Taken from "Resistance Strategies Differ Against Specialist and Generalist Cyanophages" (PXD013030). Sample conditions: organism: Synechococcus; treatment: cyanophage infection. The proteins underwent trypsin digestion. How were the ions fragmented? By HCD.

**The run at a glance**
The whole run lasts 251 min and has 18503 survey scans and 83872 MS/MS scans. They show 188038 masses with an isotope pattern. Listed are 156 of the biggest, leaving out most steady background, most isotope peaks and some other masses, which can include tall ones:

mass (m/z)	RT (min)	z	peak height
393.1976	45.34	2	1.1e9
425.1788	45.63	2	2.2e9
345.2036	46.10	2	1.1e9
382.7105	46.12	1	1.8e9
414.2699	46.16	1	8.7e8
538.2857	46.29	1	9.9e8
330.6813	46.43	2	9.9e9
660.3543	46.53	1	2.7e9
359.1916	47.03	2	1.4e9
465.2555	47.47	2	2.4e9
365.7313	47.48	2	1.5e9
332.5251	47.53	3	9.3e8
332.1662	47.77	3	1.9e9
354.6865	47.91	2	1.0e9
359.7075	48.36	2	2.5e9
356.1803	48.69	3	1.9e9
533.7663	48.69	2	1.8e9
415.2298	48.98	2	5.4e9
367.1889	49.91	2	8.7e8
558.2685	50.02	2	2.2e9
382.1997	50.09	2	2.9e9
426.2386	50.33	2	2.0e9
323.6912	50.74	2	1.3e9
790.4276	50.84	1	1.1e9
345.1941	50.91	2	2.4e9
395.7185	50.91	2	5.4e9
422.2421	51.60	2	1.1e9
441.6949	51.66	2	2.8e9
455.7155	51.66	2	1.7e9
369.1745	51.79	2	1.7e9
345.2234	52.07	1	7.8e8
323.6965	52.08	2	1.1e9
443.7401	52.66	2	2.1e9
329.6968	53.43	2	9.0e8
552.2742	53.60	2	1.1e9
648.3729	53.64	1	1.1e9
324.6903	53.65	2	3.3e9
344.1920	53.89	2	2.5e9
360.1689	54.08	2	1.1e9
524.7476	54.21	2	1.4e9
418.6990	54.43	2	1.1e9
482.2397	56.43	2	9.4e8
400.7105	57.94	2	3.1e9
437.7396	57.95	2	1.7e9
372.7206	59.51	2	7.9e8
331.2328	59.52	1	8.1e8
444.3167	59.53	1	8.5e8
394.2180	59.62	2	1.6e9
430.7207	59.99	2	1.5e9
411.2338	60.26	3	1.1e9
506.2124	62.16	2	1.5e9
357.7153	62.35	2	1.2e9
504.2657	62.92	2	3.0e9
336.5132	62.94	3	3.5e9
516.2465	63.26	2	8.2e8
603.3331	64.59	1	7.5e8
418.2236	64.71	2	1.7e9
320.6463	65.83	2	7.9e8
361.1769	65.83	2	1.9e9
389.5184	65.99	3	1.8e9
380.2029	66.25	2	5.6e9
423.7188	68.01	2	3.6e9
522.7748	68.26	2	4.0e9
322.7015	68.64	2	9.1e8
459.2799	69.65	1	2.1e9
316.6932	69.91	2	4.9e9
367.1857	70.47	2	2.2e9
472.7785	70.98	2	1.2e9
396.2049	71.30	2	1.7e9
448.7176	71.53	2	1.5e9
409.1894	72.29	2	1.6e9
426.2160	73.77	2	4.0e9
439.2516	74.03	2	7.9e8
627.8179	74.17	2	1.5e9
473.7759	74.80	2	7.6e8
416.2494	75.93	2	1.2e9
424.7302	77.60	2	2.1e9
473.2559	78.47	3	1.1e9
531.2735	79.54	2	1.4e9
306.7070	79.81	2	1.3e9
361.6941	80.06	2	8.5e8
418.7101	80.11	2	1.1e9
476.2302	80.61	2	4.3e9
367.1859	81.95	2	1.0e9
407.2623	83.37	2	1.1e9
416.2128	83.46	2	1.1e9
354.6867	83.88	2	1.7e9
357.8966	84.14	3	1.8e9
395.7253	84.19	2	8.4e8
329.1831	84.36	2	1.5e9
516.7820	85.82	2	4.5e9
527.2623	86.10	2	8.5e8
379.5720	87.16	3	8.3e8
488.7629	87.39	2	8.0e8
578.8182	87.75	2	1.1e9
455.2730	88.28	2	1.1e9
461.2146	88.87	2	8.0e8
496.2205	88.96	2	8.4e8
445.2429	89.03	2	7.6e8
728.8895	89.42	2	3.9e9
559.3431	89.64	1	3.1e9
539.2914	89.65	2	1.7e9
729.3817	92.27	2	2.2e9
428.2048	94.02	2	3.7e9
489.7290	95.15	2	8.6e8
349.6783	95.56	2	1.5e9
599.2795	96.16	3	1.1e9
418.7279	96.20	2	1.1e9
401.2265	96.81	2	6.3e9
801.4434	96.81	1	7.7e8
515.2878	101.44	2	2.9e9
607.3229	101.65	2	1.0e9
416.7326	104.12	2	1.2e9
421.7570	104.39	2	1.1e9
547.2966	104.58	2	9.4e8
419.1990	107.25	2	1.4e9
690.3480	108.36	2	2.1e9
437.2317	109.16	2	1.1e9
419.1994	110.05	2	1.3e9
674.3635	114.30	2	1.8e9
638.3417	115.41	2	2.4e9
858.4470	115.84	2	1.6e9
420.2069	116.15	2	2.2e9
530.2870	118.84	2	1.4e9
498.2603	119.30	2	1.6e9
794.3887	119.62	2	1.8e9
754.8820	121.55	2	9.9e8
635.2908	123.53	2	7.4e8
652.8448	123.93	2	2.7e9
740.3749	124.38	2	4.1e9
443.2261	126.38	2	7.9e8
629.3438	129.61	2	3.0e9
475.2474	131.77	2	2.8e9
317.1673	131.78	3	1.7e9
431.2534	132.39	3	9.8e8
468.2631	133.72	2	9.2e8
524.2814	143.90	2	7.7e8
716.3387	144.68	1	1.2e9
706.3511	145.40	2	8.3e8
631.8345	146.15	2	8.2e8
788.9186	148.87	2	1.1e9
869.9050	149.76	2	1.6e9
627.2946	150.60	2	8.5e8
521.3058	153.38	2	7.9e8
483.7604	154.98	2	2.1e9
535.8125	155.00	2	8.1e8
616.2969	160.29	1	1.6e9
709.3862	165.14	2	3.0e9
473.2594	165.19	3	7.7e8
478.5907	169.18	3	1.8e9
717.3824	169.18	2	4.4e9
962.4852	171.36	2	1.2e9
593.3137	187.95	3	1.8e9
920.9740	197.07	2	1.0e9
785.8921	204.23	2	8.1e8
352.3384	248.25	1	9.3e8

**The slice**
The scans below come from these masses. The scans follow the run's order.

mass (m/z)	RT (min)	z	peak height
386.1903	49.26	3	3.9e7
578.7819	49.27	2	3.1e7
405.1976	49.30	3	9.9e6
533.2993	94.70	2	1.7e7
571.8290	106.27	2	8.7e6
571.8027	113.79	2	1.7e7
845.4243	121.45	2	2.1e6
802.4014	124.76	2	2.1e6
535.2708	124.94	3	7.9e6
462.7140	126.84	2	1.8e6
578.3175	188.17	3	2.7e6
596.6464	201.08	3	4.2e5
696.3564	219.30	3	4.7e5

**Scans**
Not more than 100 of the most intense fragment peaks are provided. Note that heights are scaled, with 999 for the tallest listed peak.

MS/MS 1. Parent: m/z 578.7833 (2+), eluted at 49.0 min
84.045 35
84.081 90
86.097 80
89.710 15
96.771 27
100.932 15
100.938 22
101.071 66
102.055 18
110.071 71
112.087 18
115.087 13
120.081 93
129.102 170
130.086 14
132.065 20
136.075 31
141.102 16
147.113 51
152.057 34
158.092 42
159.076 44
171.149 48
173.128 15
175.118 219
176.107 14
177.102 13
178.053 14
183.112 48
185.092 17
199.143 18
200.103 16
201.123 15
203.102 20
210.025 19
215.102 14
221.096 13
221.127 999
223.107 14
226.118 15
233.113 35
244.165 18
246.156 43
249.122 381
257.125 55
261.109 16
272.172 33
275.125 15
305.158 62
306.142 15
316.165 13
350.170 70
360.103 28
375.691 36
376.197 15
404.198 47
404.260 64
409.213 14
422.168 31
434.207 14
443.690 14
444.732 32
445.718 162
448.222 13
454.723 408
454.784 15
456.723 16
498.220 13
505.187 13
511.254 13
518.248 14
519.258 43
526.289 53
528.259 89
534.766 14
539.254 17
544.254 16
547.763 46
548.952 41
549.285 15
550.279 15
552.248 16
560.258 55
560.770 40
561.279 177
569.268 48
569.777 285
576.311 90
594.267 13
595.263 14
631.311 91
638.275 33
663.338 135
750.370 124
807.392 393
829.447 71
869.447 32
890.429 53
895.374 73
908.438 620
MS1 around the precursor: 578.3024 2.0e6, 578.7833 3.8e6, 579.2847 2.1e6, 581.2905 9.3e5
Candidate sequences:
- TFTGSSGDTKR [confident, 99%]
Labelled peaks:
ion	m/z
y1	175.118
y3	404.260
y5	576.311
y6	663.338
y7	750.370
y7^2	375.691
y8	807.392
y8^2	404.198
y9	908.438
y9^2	454.723
y10^2	528.259
b2	249.122
b3	350.170
b7	638.275
y1-NH3	158.092
y9-H2O	890.429
y9-H2O^2	445.718
a2	221.127
parent-H2O^2	569.777
int. TG	159.076
int. FTG	306.142
K-NH3 immonium	84.081
R-NH3 immonium	112.087
F immonium	120.081

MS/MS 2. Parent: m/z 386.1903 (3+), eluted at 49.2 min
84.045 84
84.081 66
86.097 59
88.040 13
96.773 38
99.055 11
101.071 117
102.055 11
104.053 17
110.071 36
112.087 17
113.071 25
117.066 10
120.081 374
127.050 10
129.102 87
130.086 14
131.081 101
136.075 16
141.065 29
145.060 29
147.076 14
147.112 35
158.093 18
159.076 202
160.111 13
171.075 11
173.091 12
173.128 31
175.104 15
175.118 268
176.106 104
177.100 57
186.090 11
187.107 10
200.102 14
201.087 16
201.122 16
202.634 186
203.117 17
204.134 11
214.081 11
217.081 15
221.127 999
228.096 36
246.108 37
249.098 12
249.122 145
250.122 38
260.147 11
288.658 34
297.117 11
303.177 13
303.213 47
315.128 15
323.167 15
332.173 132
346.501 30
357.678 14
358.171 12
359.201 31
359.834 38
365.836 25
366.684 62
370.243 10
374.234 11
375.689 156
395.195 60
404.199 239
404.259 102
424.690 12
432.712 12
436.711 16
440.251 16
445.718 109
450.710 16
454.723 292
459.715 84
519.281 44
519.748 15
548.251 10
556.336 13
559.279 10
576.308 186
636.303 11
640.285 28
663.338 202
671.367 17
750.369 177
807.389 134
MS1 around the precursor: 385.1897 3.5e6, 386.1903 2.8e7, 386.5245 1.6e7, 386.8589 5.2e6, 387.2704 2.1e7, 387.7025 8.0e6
The same neutral mass as scan 1, in a different charge state and at about the same time. Recurring here: that scan's y3, y5, y6, y7, y7^2, y8, y8^2 and y9^2.
Candidate sequences:
- TFTGSSGDTKR [confident, 99%]
Labelled peaks:
ion	m/z
y1	175.118
y2	303.213
y3	404.259
y3^2	202.634
y4	519.281
y4^2	260.147
y5	576.308
y5^2	288.658
y6	663.338
y6^2	332.173
y7	750.369
y7^2	375.689
y8	807.389
y8^2	404.199
y9^2	454.723
b2	249.122
y1-NH3	158.093
y5-NH3	559.279
y6-H2O^2	323.167
y7-H2O^2	366.684
y8-H2O^2	395.195
y9-H2O^2	445.718
y10-NH3^2	519.748
a2	221.127
int. GS-CO	117.066
int. GS-H2O	127.050
int. TG-CO	131.081
int. TG-H2O	141.065
int. GS	145.060
int. TG	159.076
int. DT	217.081
int. TGS-H2O	228.096
int. TGS	246.108
K-NH3 immonium	84.081
D immonium	88.040
R-NH3 immonium	112.087
F immonium	120.081

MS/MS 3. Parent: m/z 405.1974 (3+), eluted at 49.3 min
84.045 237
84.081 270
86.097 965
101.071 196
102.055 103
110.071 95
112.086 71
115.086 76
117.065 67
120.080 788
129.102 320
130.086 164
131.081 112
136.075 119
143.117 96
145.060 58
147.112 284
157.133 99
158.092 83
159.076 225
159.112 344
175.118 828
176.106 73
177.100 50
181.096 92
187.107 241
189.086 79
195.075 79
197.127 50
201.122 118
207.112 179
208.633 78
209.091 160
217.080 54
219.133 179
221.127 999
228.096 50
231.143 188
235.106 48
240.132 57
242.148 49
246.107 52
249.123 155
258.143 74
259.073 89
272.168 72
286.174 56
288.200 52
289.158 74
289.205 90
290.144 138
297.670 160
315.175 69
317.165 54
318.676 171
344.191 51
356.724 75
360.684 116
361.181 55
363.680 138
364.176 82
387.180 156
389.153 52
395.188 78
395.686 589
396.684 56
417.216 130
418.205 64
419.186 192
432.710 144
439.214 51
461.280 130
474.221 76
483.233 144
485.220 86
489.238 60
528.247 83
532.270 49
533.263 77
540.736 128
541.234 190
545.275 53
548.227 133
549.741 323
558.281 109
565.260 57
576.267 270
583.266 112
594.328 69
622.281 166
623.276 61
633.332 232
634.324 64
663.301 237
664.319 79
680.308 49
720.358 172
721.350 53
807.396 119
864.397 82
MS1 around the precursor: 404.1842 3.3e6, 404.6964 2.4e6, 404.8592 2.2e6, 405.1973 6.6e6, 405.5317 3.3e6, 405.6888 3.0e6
Relative to scan 1, the neutral mass is about 57.02 Da heavier. Shared peaks include scan 1's b2 and y1. Shifted by that mass, divided by the ion's charge: that scan's y3 to 461.280, y5 to 633.332, y6 to 720.358, y7 to 807.396, y8^2 to 432.710.
Candidate sequences:
- TFTGSSGDTK(cam)R [leaning, 75%]
Labelled peaks:
ion	m/z
y1	175.118
y3	461.280
y3^2	231.143
y5	633.332
y5^2	317.165
y6	720.358
y6^2	360.684
y7	807.396
y8^2	432.710
y9^2	483.233
b2	249.123
y1-NH3	158.092
y7-H2O^2	395.188
y7-NH3^2	395.686
a2	221.127
int. TGS-H2O	228.096
int. TGS	246.107
R-NH3 immonium	112.086
F immonium	120.080

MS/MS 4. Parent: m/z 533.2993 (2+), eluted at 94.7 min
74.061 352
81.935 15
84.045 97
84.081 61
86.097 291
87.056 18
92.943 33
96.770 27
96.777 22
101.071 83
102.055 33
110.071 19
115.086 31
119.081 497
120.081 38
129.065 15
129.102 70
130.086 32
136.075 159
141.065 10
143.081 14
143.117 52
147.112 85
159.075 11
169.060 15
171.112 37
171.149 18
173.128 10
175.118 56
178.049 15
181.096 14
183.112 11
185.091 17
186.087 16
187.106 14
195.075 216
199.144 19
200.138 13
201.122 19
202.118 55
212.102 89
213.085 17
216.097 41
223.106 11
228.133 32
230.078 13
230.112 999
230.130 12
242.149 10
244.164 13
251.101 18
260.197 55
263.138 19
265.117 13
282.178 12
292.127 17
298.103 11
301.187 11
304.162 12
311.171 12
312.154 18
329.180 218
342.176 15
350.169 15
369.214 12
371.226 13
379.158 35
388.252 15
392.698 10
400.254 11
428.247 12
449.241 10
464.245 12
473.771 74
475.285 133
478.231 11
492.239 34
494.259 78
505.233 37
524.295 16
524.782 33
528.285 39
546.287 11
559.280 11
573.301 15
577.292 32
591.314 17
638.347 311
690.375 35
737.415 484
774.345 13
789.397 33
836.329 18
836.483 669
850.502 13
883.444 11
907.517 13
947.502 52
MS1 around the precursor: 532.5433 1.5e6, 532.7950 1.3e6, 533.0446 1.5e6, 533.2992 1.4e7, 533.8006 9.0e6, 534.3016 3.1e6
Candidate sequences:
- TQVVYSQIK [confident, 99%]
Labelled peaks:
ion	m/z
y1	147.112
y2	260.197
y3	388.252
y4	475.285
y5	638.347
y6	737.415
y6^2	369.214
y7	836.483
b2	230.112
b3	329.180
b4	428.247
b5	591.314
y1-H2O	129.102
y1-NH3	130.086
y3-NH3	371.226
y8-H2O^2	473.771
b2-H2O	212.102
b2-NH3	213.085
b3-H2O	311.171
b3-NH3	312.154
b5-H2O	573.301
a1	74.061
a2	202.118
a3	301.187
a4	400.254
parent-H2O^2	524.295
parent-NH3^2	524.782
int. VV-CO	171.149
int. VV	199.144
int. QV-CO	200.138
int. SQ	216.097
int. YS-CO	223.106
int. QV	228.133
int. QI	242.149
int. YS	251.101
int. VY	263.138
int. VYS	350.169
int. YSQ	379.158
int. VYSQ	478.231
int. YSQI	492.239
Q-NH3 immonium	84.045
K-NH3 immonium	84.081
L/I immonium	86.097
Q immonium	101.071
Y immonium	136.075

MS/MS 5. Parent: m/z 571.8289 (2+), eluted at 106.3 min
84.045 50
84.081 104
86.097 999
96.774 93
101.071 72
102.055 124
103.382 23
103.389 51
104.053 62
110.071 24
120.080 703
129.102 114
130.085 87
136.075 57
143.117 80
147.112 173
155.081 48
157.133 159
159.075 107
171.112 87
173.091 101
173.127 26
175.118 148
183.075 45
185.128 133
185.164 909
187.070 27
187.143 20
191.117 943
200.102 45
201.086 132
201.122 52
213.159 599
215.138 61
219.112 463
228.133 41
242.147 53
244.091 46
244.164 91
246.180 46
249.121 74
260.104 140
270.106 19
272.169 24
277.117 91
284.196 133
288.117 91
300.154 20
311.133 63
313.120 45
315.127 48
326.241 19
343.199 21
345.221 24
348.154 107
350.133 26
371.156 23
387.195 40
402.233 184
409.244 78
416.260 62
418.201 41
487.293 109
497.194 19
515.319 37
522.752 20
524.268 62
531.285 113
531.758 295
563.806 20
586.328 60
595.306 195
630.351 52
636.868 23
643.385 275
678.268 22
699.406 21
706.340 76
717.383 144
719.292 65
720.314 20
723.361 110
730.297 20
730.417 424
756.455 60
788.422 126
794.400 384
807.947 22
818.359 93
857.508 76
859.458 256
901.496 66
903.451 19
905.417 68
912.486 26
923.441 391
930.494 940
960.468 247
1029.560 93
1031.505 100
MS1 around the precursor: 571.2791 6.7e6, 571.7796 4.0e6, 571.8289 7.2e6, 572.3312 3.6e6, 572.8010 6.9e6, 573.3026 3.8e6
Candidate sequences:
- IVAESGVAAGIR [confident, 99%]
Labelled peaks:
ion	m/z
y1	175.118
y3	345.221
y4	416.260
y5	487.293
y7	643.385
y8	730.417
y9	859.458
y10	930.494
y11	1029.560
b2	213.159
b3	284.196
y10-H2O	912.486
a2	185.164
int. AAG	200.102
int. GVA	228.133
int. VAA	242.147
int. AES-H2O	270.106
int. AES	288.117
int. VAE	300.154
E-H2O immonium	84.045
L/I immonium	86.097
E immonium	102.055

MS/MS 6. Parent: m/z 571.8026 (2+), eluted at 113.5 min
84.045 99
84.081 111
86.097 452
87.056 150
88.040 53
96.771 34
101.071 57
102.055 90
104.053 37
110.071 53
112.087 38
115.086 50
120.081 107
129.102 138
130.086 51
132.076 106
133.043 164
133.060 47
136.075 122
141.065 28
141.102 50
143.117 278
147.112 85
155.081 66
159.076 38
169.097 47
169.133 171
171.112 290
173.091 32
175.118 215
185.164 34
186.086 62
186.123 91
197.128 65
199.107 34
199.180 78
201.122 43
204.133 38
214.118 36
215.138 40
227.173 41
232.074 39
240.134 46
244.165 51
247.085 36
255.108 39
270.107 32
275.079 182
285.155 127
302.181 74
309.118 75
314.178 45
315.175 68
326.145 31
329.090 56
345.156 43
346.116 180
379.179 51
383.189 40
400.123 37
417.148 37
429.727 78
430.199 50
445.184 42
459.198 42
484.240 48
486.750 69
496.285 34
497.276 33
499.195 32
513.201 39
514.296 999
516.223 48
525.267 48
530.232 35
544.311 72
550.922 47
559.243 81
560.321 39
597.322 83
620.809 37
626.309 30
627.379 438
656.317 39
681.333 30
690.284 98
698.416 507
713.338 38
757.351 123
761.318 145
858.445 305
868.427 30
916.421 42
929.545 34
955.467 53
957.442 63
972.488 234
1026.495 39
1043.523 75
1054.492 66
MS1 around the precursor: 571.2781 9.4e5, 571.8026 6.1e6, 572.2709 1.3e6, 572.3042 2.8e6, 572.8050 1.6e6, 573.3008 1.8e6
Candidate sequences:
- VANC(cam)ALPLER [confident, 99%]
Labelled peaks:
ion	m/z
y1	175.118
y4	514.296
y5	627.379
y6	698.416
y7	858.445
y7^2	429.727
y8	972.488
y8^2	486.750
y9	1043.523
b2	171.112
b3	285.155
b4	445.184
b5	516.223
y4-H2O	496.285
y8-NH3	955.467
y9-NH3	1026.495
b5-NH3	499.195
a2	143.117
int. AN	186.086
int. C(cam)A	232.074
int. NC(cam)-CO	247.085
int. NC(cam)	275.079
int. C(cam)AL	345.156
int. ANC(cam)	346.116
int. NC(cam)AL	459.198
E-H2O immonium	84.045
L/I immonium	86.097
N immonium	87.056
E immonium	102.055
R-NH3 immonium	112.087
C(cam) immonium	133.043

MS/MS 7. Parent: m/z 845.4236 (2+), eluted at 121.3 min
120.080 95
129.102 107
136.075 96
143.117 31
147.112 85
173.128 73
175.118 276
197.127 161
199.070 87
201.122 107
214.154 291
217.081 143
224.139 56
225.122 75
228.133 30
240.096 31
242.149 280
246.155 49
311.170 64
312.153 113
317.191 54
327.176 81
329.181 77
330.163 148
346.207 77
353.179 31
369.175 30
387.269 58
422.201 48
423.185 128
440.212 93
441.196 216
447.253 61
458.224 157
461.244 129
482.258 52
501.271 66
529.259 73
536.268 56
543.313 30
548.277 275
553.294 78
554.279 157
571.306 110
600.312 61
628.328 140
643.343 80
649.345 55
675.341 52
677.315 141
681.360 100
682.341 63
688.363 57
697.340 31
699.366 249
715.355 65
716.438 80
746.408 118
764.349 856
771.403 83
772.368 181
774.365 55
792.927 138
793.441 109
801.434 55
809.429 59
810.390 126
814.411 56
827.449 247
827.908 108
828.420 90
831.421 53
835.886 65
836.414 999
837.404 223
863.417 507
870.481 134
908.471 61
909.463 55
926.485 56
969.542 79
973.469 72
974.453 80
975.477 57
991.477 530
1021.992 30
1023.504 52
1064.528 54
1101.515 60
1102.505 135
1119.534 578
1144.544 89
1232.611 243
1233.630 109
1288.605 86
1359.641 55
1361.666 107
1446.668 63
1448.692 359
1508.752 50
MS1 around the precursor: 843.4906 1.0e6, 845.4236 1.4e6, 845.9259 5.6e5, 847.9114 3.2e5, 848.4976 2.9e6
Candidate sequences:
- QLSELQQVSESGSAAR [confident, 99%]
Labelled peaks:
ion	m/z
y1	175.118
y2	246.155
y3	317.191
y5	461.244
y6	548.277
y7	677.315
y8	764.349
y9	863.417
y10	991.477
y11	1119.534
y12	1232.611
y13	1361.666
y14	1448.692
b2	242.149
b3	329.181
b4	458.224
b5	571.306
b6	699.366
b8	926.485
y10-H2O	973.469
y10-NH3	974.453
y11-H2O	1101.515
y11-NH3	1102.505
b2-H2O	224.139
b2-NH3	225.122
b3-H2O	311.170
b3-NH3	312.153
b4-H2O	440.212
b4-NH3	441.196
b5-H2O	553.294
b5-NH3	554.279
b6-H2O	681.360
b6-NH3	682.341
b7-NH3	810.390
b8-H2O	908.471
b8-NH3	909.463
a2	214.154
a5	543.313
parent-H2O^2	836.414
int. LS-CO	173.128
int. SE-H2O	199.070
int. LS	201.122
int. SE	217.081
int. QV	228.133
int. LSE	330.163

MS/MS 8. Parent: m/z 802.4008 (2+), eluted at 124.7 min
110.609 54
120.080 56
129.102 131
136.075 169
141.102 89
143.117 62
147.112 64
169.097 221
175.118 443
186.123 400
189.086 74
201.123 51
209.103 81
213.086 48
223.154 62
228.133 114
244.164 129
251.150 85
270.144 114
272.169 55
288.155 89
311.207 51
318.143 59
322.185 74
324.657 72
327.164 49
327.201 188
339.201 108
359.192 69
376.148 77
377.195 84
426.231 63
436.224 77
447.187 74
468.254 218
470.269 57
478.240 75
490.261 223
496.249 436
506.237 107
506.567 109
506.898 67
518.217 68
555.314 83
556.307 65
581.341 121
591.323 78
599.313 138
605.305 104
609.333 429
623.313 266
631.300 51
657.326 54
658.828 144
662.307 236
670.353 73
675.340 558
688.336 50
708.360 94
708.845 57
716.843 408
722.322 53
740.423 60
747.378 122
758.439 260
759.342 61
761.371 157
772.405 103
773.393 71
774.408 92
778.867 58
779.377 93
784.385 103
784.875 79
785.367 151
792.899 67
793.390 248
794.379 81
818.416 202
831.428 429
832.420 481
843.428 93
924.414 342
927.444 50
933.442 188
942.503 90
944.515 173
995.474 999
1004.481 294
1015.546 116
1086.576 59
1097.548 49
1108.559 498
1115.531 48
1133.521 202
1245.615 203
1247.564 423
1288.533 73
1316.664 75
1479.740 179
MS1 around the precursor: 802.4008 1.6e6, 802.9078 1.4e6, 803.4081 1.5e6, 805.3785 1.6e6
Candidate sequences:
- TSVAHIYAVGDVTDR [fairly confident, 90%]
Labelled peaks:
ion	m/z
y1	175.118
y4	490.261
y6	662.307
y7	761.371
y8	832.420
y9	995.474
y10	1108.559
y11	1245.615
y11^2	623.313
y12	1316.664
y12^2	658.828
y13^2	708.360
b2	189.086
b3	288.155
b4	359.192
b5	496.249
b6	609.333
b7	772.405
b8	843.428
b9	942.503
b3-H2O	270.144
b5-H2O	478.240
b6-H2O	591.323
a5	468.254
a6	581.341
parent-H2O^2	793.390
int. AVG	228.133
int. AHI	322.185
Y immonium	136.075

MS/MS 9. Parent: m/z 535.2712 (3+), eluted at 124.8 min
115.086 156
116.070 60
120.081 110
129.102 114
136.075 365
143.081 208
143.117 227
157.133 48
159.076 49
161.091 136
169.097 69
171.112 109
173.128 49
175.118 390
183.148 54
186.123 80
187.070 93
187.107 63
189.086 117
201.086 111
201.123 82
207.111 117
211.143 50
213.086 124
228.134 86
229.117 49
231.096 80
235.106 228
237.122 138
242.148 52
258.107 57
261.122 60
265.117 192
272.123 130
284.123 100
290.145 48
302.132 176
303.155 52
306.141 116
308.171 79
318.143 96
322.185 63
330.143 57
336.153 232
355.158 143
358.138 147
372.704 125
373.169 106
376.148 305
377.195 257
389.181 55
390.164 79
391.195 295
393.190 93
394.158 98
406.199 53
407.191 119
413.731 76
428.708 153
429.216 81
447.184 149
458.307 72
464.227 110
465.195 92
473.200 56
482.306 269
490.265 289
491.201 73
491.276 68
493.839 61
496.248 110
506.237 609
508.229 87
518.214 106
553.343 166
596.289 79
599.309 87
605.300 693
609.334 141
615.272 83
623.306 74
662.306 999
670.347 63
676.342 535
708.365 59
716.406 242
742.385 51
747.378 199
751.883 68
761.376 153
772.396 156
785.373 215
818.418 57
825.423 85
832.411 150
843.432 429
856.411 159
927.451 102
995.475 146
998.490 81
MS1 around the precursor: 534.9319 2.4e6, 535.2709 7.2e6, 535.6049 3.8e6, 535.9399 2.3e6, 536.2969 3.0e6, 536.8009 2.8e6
The same neutral mass as scan 8, in a different charge state and at about the same time. Shared peaks include scan 8's y1, y4, y6, y7, y8, y9, y11^2 and y13^2.
Candidate sequences:
- TSVAHIYAVGDVTDR [confident, 99%]
Labelled peaks:
ion	m/z
y1	175.118
y2	290.145
y3	391.195
y4	490.265
y6	662.306
y7	761.376
y8	832.411
y9	995.475
y11^2	623.306
y13^2	708.365
y14^2	751.883
b2	189.086
b5	496.248
b6	609.334
b7	772.396
b8	843.432
y4-NH3^2	237.122
b8-H2O	825.423
a2	161.091
int. AVG	228.134
int. VGD	272.123
int. VAH	308.171
int. AHI	322.185
int. GDVT	373.169
Y immonium	136.075

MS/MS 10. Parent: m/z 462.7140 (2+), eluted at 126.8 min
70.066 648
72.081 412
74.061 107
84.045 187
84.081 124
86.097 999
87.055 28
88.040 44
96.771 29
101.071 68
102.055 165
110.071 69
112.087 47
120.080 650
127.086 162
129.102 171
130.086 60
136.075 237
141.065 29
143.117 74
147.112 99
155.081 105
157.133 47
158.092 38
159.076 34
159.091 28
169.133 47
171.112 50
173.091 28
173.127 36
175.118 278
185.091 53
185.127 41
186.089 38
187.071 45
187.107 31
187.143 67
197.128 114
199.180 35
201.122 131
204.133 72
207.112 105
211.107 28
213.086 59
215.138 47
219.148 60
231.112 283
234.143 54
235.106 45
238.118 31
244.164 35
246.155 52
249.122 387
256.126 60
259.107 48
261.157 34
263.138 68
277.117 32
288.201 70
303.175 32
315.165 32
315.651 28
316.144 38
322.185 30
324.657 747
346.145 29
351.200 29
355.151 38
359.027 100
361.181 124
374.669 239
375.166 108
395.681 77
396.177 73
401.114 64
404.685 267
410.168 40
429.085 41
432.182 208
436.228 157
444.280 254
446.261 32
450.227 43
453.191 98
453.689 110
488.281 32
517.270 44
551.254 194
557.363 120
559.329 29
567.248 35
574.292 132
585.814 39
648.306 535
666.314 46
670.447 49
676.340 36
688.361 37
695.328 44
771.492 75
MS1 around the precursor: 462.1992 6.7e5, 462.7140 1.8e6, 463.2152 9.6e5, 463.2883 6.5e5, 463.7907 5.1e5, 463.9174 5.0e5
Candidate sequences:
- EFPDNFR [confident, 98%]
Labelled peaks:
ion	m/z
y1	175.118
y2	322.185
y3	436.228
y4	551.254
y5	648.306
y5^2	324.657
b2	277.117
y1-NH3	158.092
y5-H2O^2	315.651
y5-NH3^2	316.144
b2-H2O	259.107
a1	102.055
a2	249.122
P immonium	70.066
E-H2O immonium	84.045
N immonium	87.055
D immonium	88.040
R-NH3 immonium	112.087
F immonium	120.080

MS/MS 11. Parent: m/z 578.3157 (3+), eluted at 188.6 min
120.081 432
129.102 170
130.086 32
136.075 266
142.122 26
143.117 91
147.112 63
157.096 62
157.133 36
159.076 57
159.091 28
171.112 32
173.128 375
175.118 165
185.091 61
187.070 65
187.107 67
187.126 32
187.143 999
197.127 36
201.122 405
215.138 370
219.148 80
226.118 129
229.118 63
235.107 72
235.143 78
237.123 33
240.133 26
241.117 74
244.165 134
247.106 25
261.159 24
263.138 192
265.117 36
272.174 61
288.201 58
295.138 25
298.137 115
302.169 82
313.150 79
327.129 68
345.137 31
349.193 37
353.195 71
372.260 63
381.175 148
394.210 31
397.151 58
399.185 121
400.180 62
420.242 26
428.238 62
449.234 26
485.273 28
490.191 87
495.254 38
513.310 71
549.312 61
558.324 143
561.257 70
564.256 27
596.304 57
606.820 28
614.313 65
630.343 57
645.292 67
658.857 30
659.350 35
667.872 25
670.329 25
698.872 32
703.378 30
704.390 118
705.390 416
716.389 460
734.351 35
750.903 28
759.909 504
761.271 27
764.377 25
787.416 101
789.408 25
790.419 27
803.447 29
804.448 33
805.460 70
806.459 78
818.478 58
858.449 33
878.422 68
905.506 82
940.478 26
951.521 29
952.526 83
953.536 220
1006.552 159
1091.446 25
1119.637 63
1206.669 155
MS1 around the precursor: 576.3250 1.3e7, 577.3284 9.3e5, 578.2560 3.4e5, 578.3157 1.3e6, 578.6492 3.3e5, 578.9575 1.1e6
Candidate sequences:
- TLSPQSLTSLFGEKPK [fairly confident, 90%]
Labelled peaks:
ion	m/z
y1	147.112
y2	244.165
y3	372.260
y5	558.324
y6	705.390
y6^2	353.195
y7	818.478
y8	905.506
y9	1006.552
y10	1119.637
y11	1206.669
y12^2	667.872
y13^2	716.389
y14^2	759.909
b2	215.138
b3	302.169
b6	614.313
y1-H2O	129.102
y1-NH3	130.086
y12-H2O^2	658.857
y12-NH3^2	659.350
y14-H2O^2	750.903
b2-H2O	197.127
b6-H2O	596.304
a2	187.143
int. SP-CO	157.096
int. GE-CO	159.076
int. LS-CO	173.128
int. SP	185.091
int. GE	187.070
int. LS	201.122
int. PQ	226.118
int. LF	261.159
int. SPQ-H2O	295.138
int. SPQ	313.150
int. SPQS	400.180
F immonium	120.081

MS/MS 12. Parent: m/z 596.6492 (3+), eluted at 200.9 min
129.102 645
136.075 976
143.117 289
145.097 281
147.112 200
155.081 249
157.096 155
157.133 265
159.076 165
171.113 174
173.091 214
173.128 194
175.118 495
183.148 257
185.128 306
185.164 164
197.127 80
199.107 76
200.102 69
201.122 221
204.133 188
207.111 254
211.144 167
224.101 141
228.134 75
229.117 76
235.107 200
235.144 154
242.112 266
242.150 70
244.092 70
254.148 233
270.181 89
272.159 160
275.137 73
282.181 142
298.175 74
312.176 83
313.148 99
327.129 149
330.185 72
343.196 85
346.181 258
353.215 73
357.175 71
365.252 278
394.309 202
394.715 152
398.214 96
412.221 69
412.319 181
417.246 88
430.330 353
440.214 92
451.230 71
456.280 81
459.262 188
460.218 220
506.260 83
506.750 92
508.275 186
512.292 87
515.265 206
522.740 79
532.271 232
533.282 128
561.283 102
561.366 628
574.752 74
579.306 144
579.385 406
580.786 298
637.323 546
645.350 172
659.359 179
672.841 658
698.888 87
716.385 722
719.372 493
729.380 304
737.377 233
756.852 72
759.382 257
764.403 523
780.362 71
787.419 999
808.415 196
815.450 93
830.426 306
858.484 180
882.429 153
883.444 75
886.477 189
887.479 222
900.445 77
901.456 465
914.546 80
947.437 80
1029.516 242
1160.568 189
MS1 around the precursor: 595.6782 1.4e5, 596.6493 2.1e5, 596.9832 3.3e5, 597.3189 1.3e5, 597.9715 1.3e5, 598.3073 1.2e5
Candidate sequences:
- ATSALALMQAAYHLGNR [fairly confident, 90%]
Labelled peaks:
ion	m/z
y1	175.118
y3	346.181
y4	459.262
y6	759.382
y7	830.426
y8	901.456
y8^2	451.230
y9	1029.516
y9^2	515.265
y10	1160.568
y10^2	580.786
y11^2	637.323
y12^2	672.841
y13^2	729.380
y15^2	808.415
b2	173.091
b9	887.479
y5-NH3	579.306
y9-NH3^2	506.750
b2-H2O	155.081
b3-H2O	242.112
b4-H2O	313.148
a2	145.097
int. SAL-H2O	254.148
int. SAL	272.159
int. SALA	343.196
Y immonium	136.075

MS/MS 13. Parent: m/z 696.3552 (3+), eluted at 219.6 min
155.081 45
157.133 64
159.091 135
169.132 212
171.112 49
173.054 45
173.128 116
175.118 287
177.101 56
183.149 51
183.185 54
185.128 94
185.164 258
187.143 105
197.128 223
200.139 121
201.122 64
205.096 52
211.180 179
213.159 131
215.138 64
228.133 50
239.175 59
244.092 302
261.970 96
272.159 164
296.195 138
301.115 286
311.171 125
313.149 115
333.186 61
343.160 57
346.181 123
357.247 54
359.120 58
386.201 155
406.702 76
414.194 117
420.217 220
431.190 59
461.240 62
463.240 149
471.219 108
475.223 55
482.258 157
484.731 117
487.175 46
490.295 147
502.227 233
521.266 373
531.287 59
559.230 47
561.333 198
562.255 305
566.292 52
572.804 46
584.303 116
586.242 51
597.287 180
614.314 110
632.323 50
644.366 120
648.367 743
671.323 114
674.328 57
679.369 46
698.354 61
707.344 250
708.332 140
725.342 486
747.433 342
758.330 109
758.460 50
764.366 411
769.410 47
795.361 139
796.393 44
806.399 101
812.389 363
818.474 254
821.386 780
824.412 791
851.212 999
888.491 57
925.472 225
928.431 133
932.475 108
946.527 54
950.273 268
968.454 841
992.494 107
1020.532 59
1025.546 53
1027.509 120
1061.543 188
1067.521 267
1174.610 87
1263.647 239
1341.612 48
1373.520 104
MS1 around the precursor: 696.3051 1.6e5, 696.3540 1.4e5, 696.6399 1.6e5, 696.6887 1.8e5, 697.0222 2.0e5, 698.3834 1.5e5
Candidate sequences: no peptide assigned

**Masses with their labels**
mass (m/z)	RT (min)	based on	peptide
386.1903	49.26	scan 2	TFTGSSGDTKR
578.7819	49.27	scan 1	TFTGSSGDTKR
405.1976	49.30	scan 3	TFTGSSGDTK(cam)R (uncertain)
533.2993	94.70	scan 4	TQVVYSQIK
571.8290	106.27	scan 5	IVAESGVAAGIR
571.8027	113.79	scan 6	VANC(cam)ALPLER
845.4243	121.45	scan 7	QLSELQQVSESGSAAR
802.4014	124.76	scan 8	TSVAHIYAVGDVTDR
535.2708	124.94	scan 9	TSVAHIYAVGDVTDR
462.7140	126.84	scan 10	EFPDNFR
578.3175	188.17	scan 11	TLSPQSLTSLFGEKPK
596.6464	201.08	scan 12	ATSALALMQAAYHLGNR
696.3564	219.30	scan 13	not assigned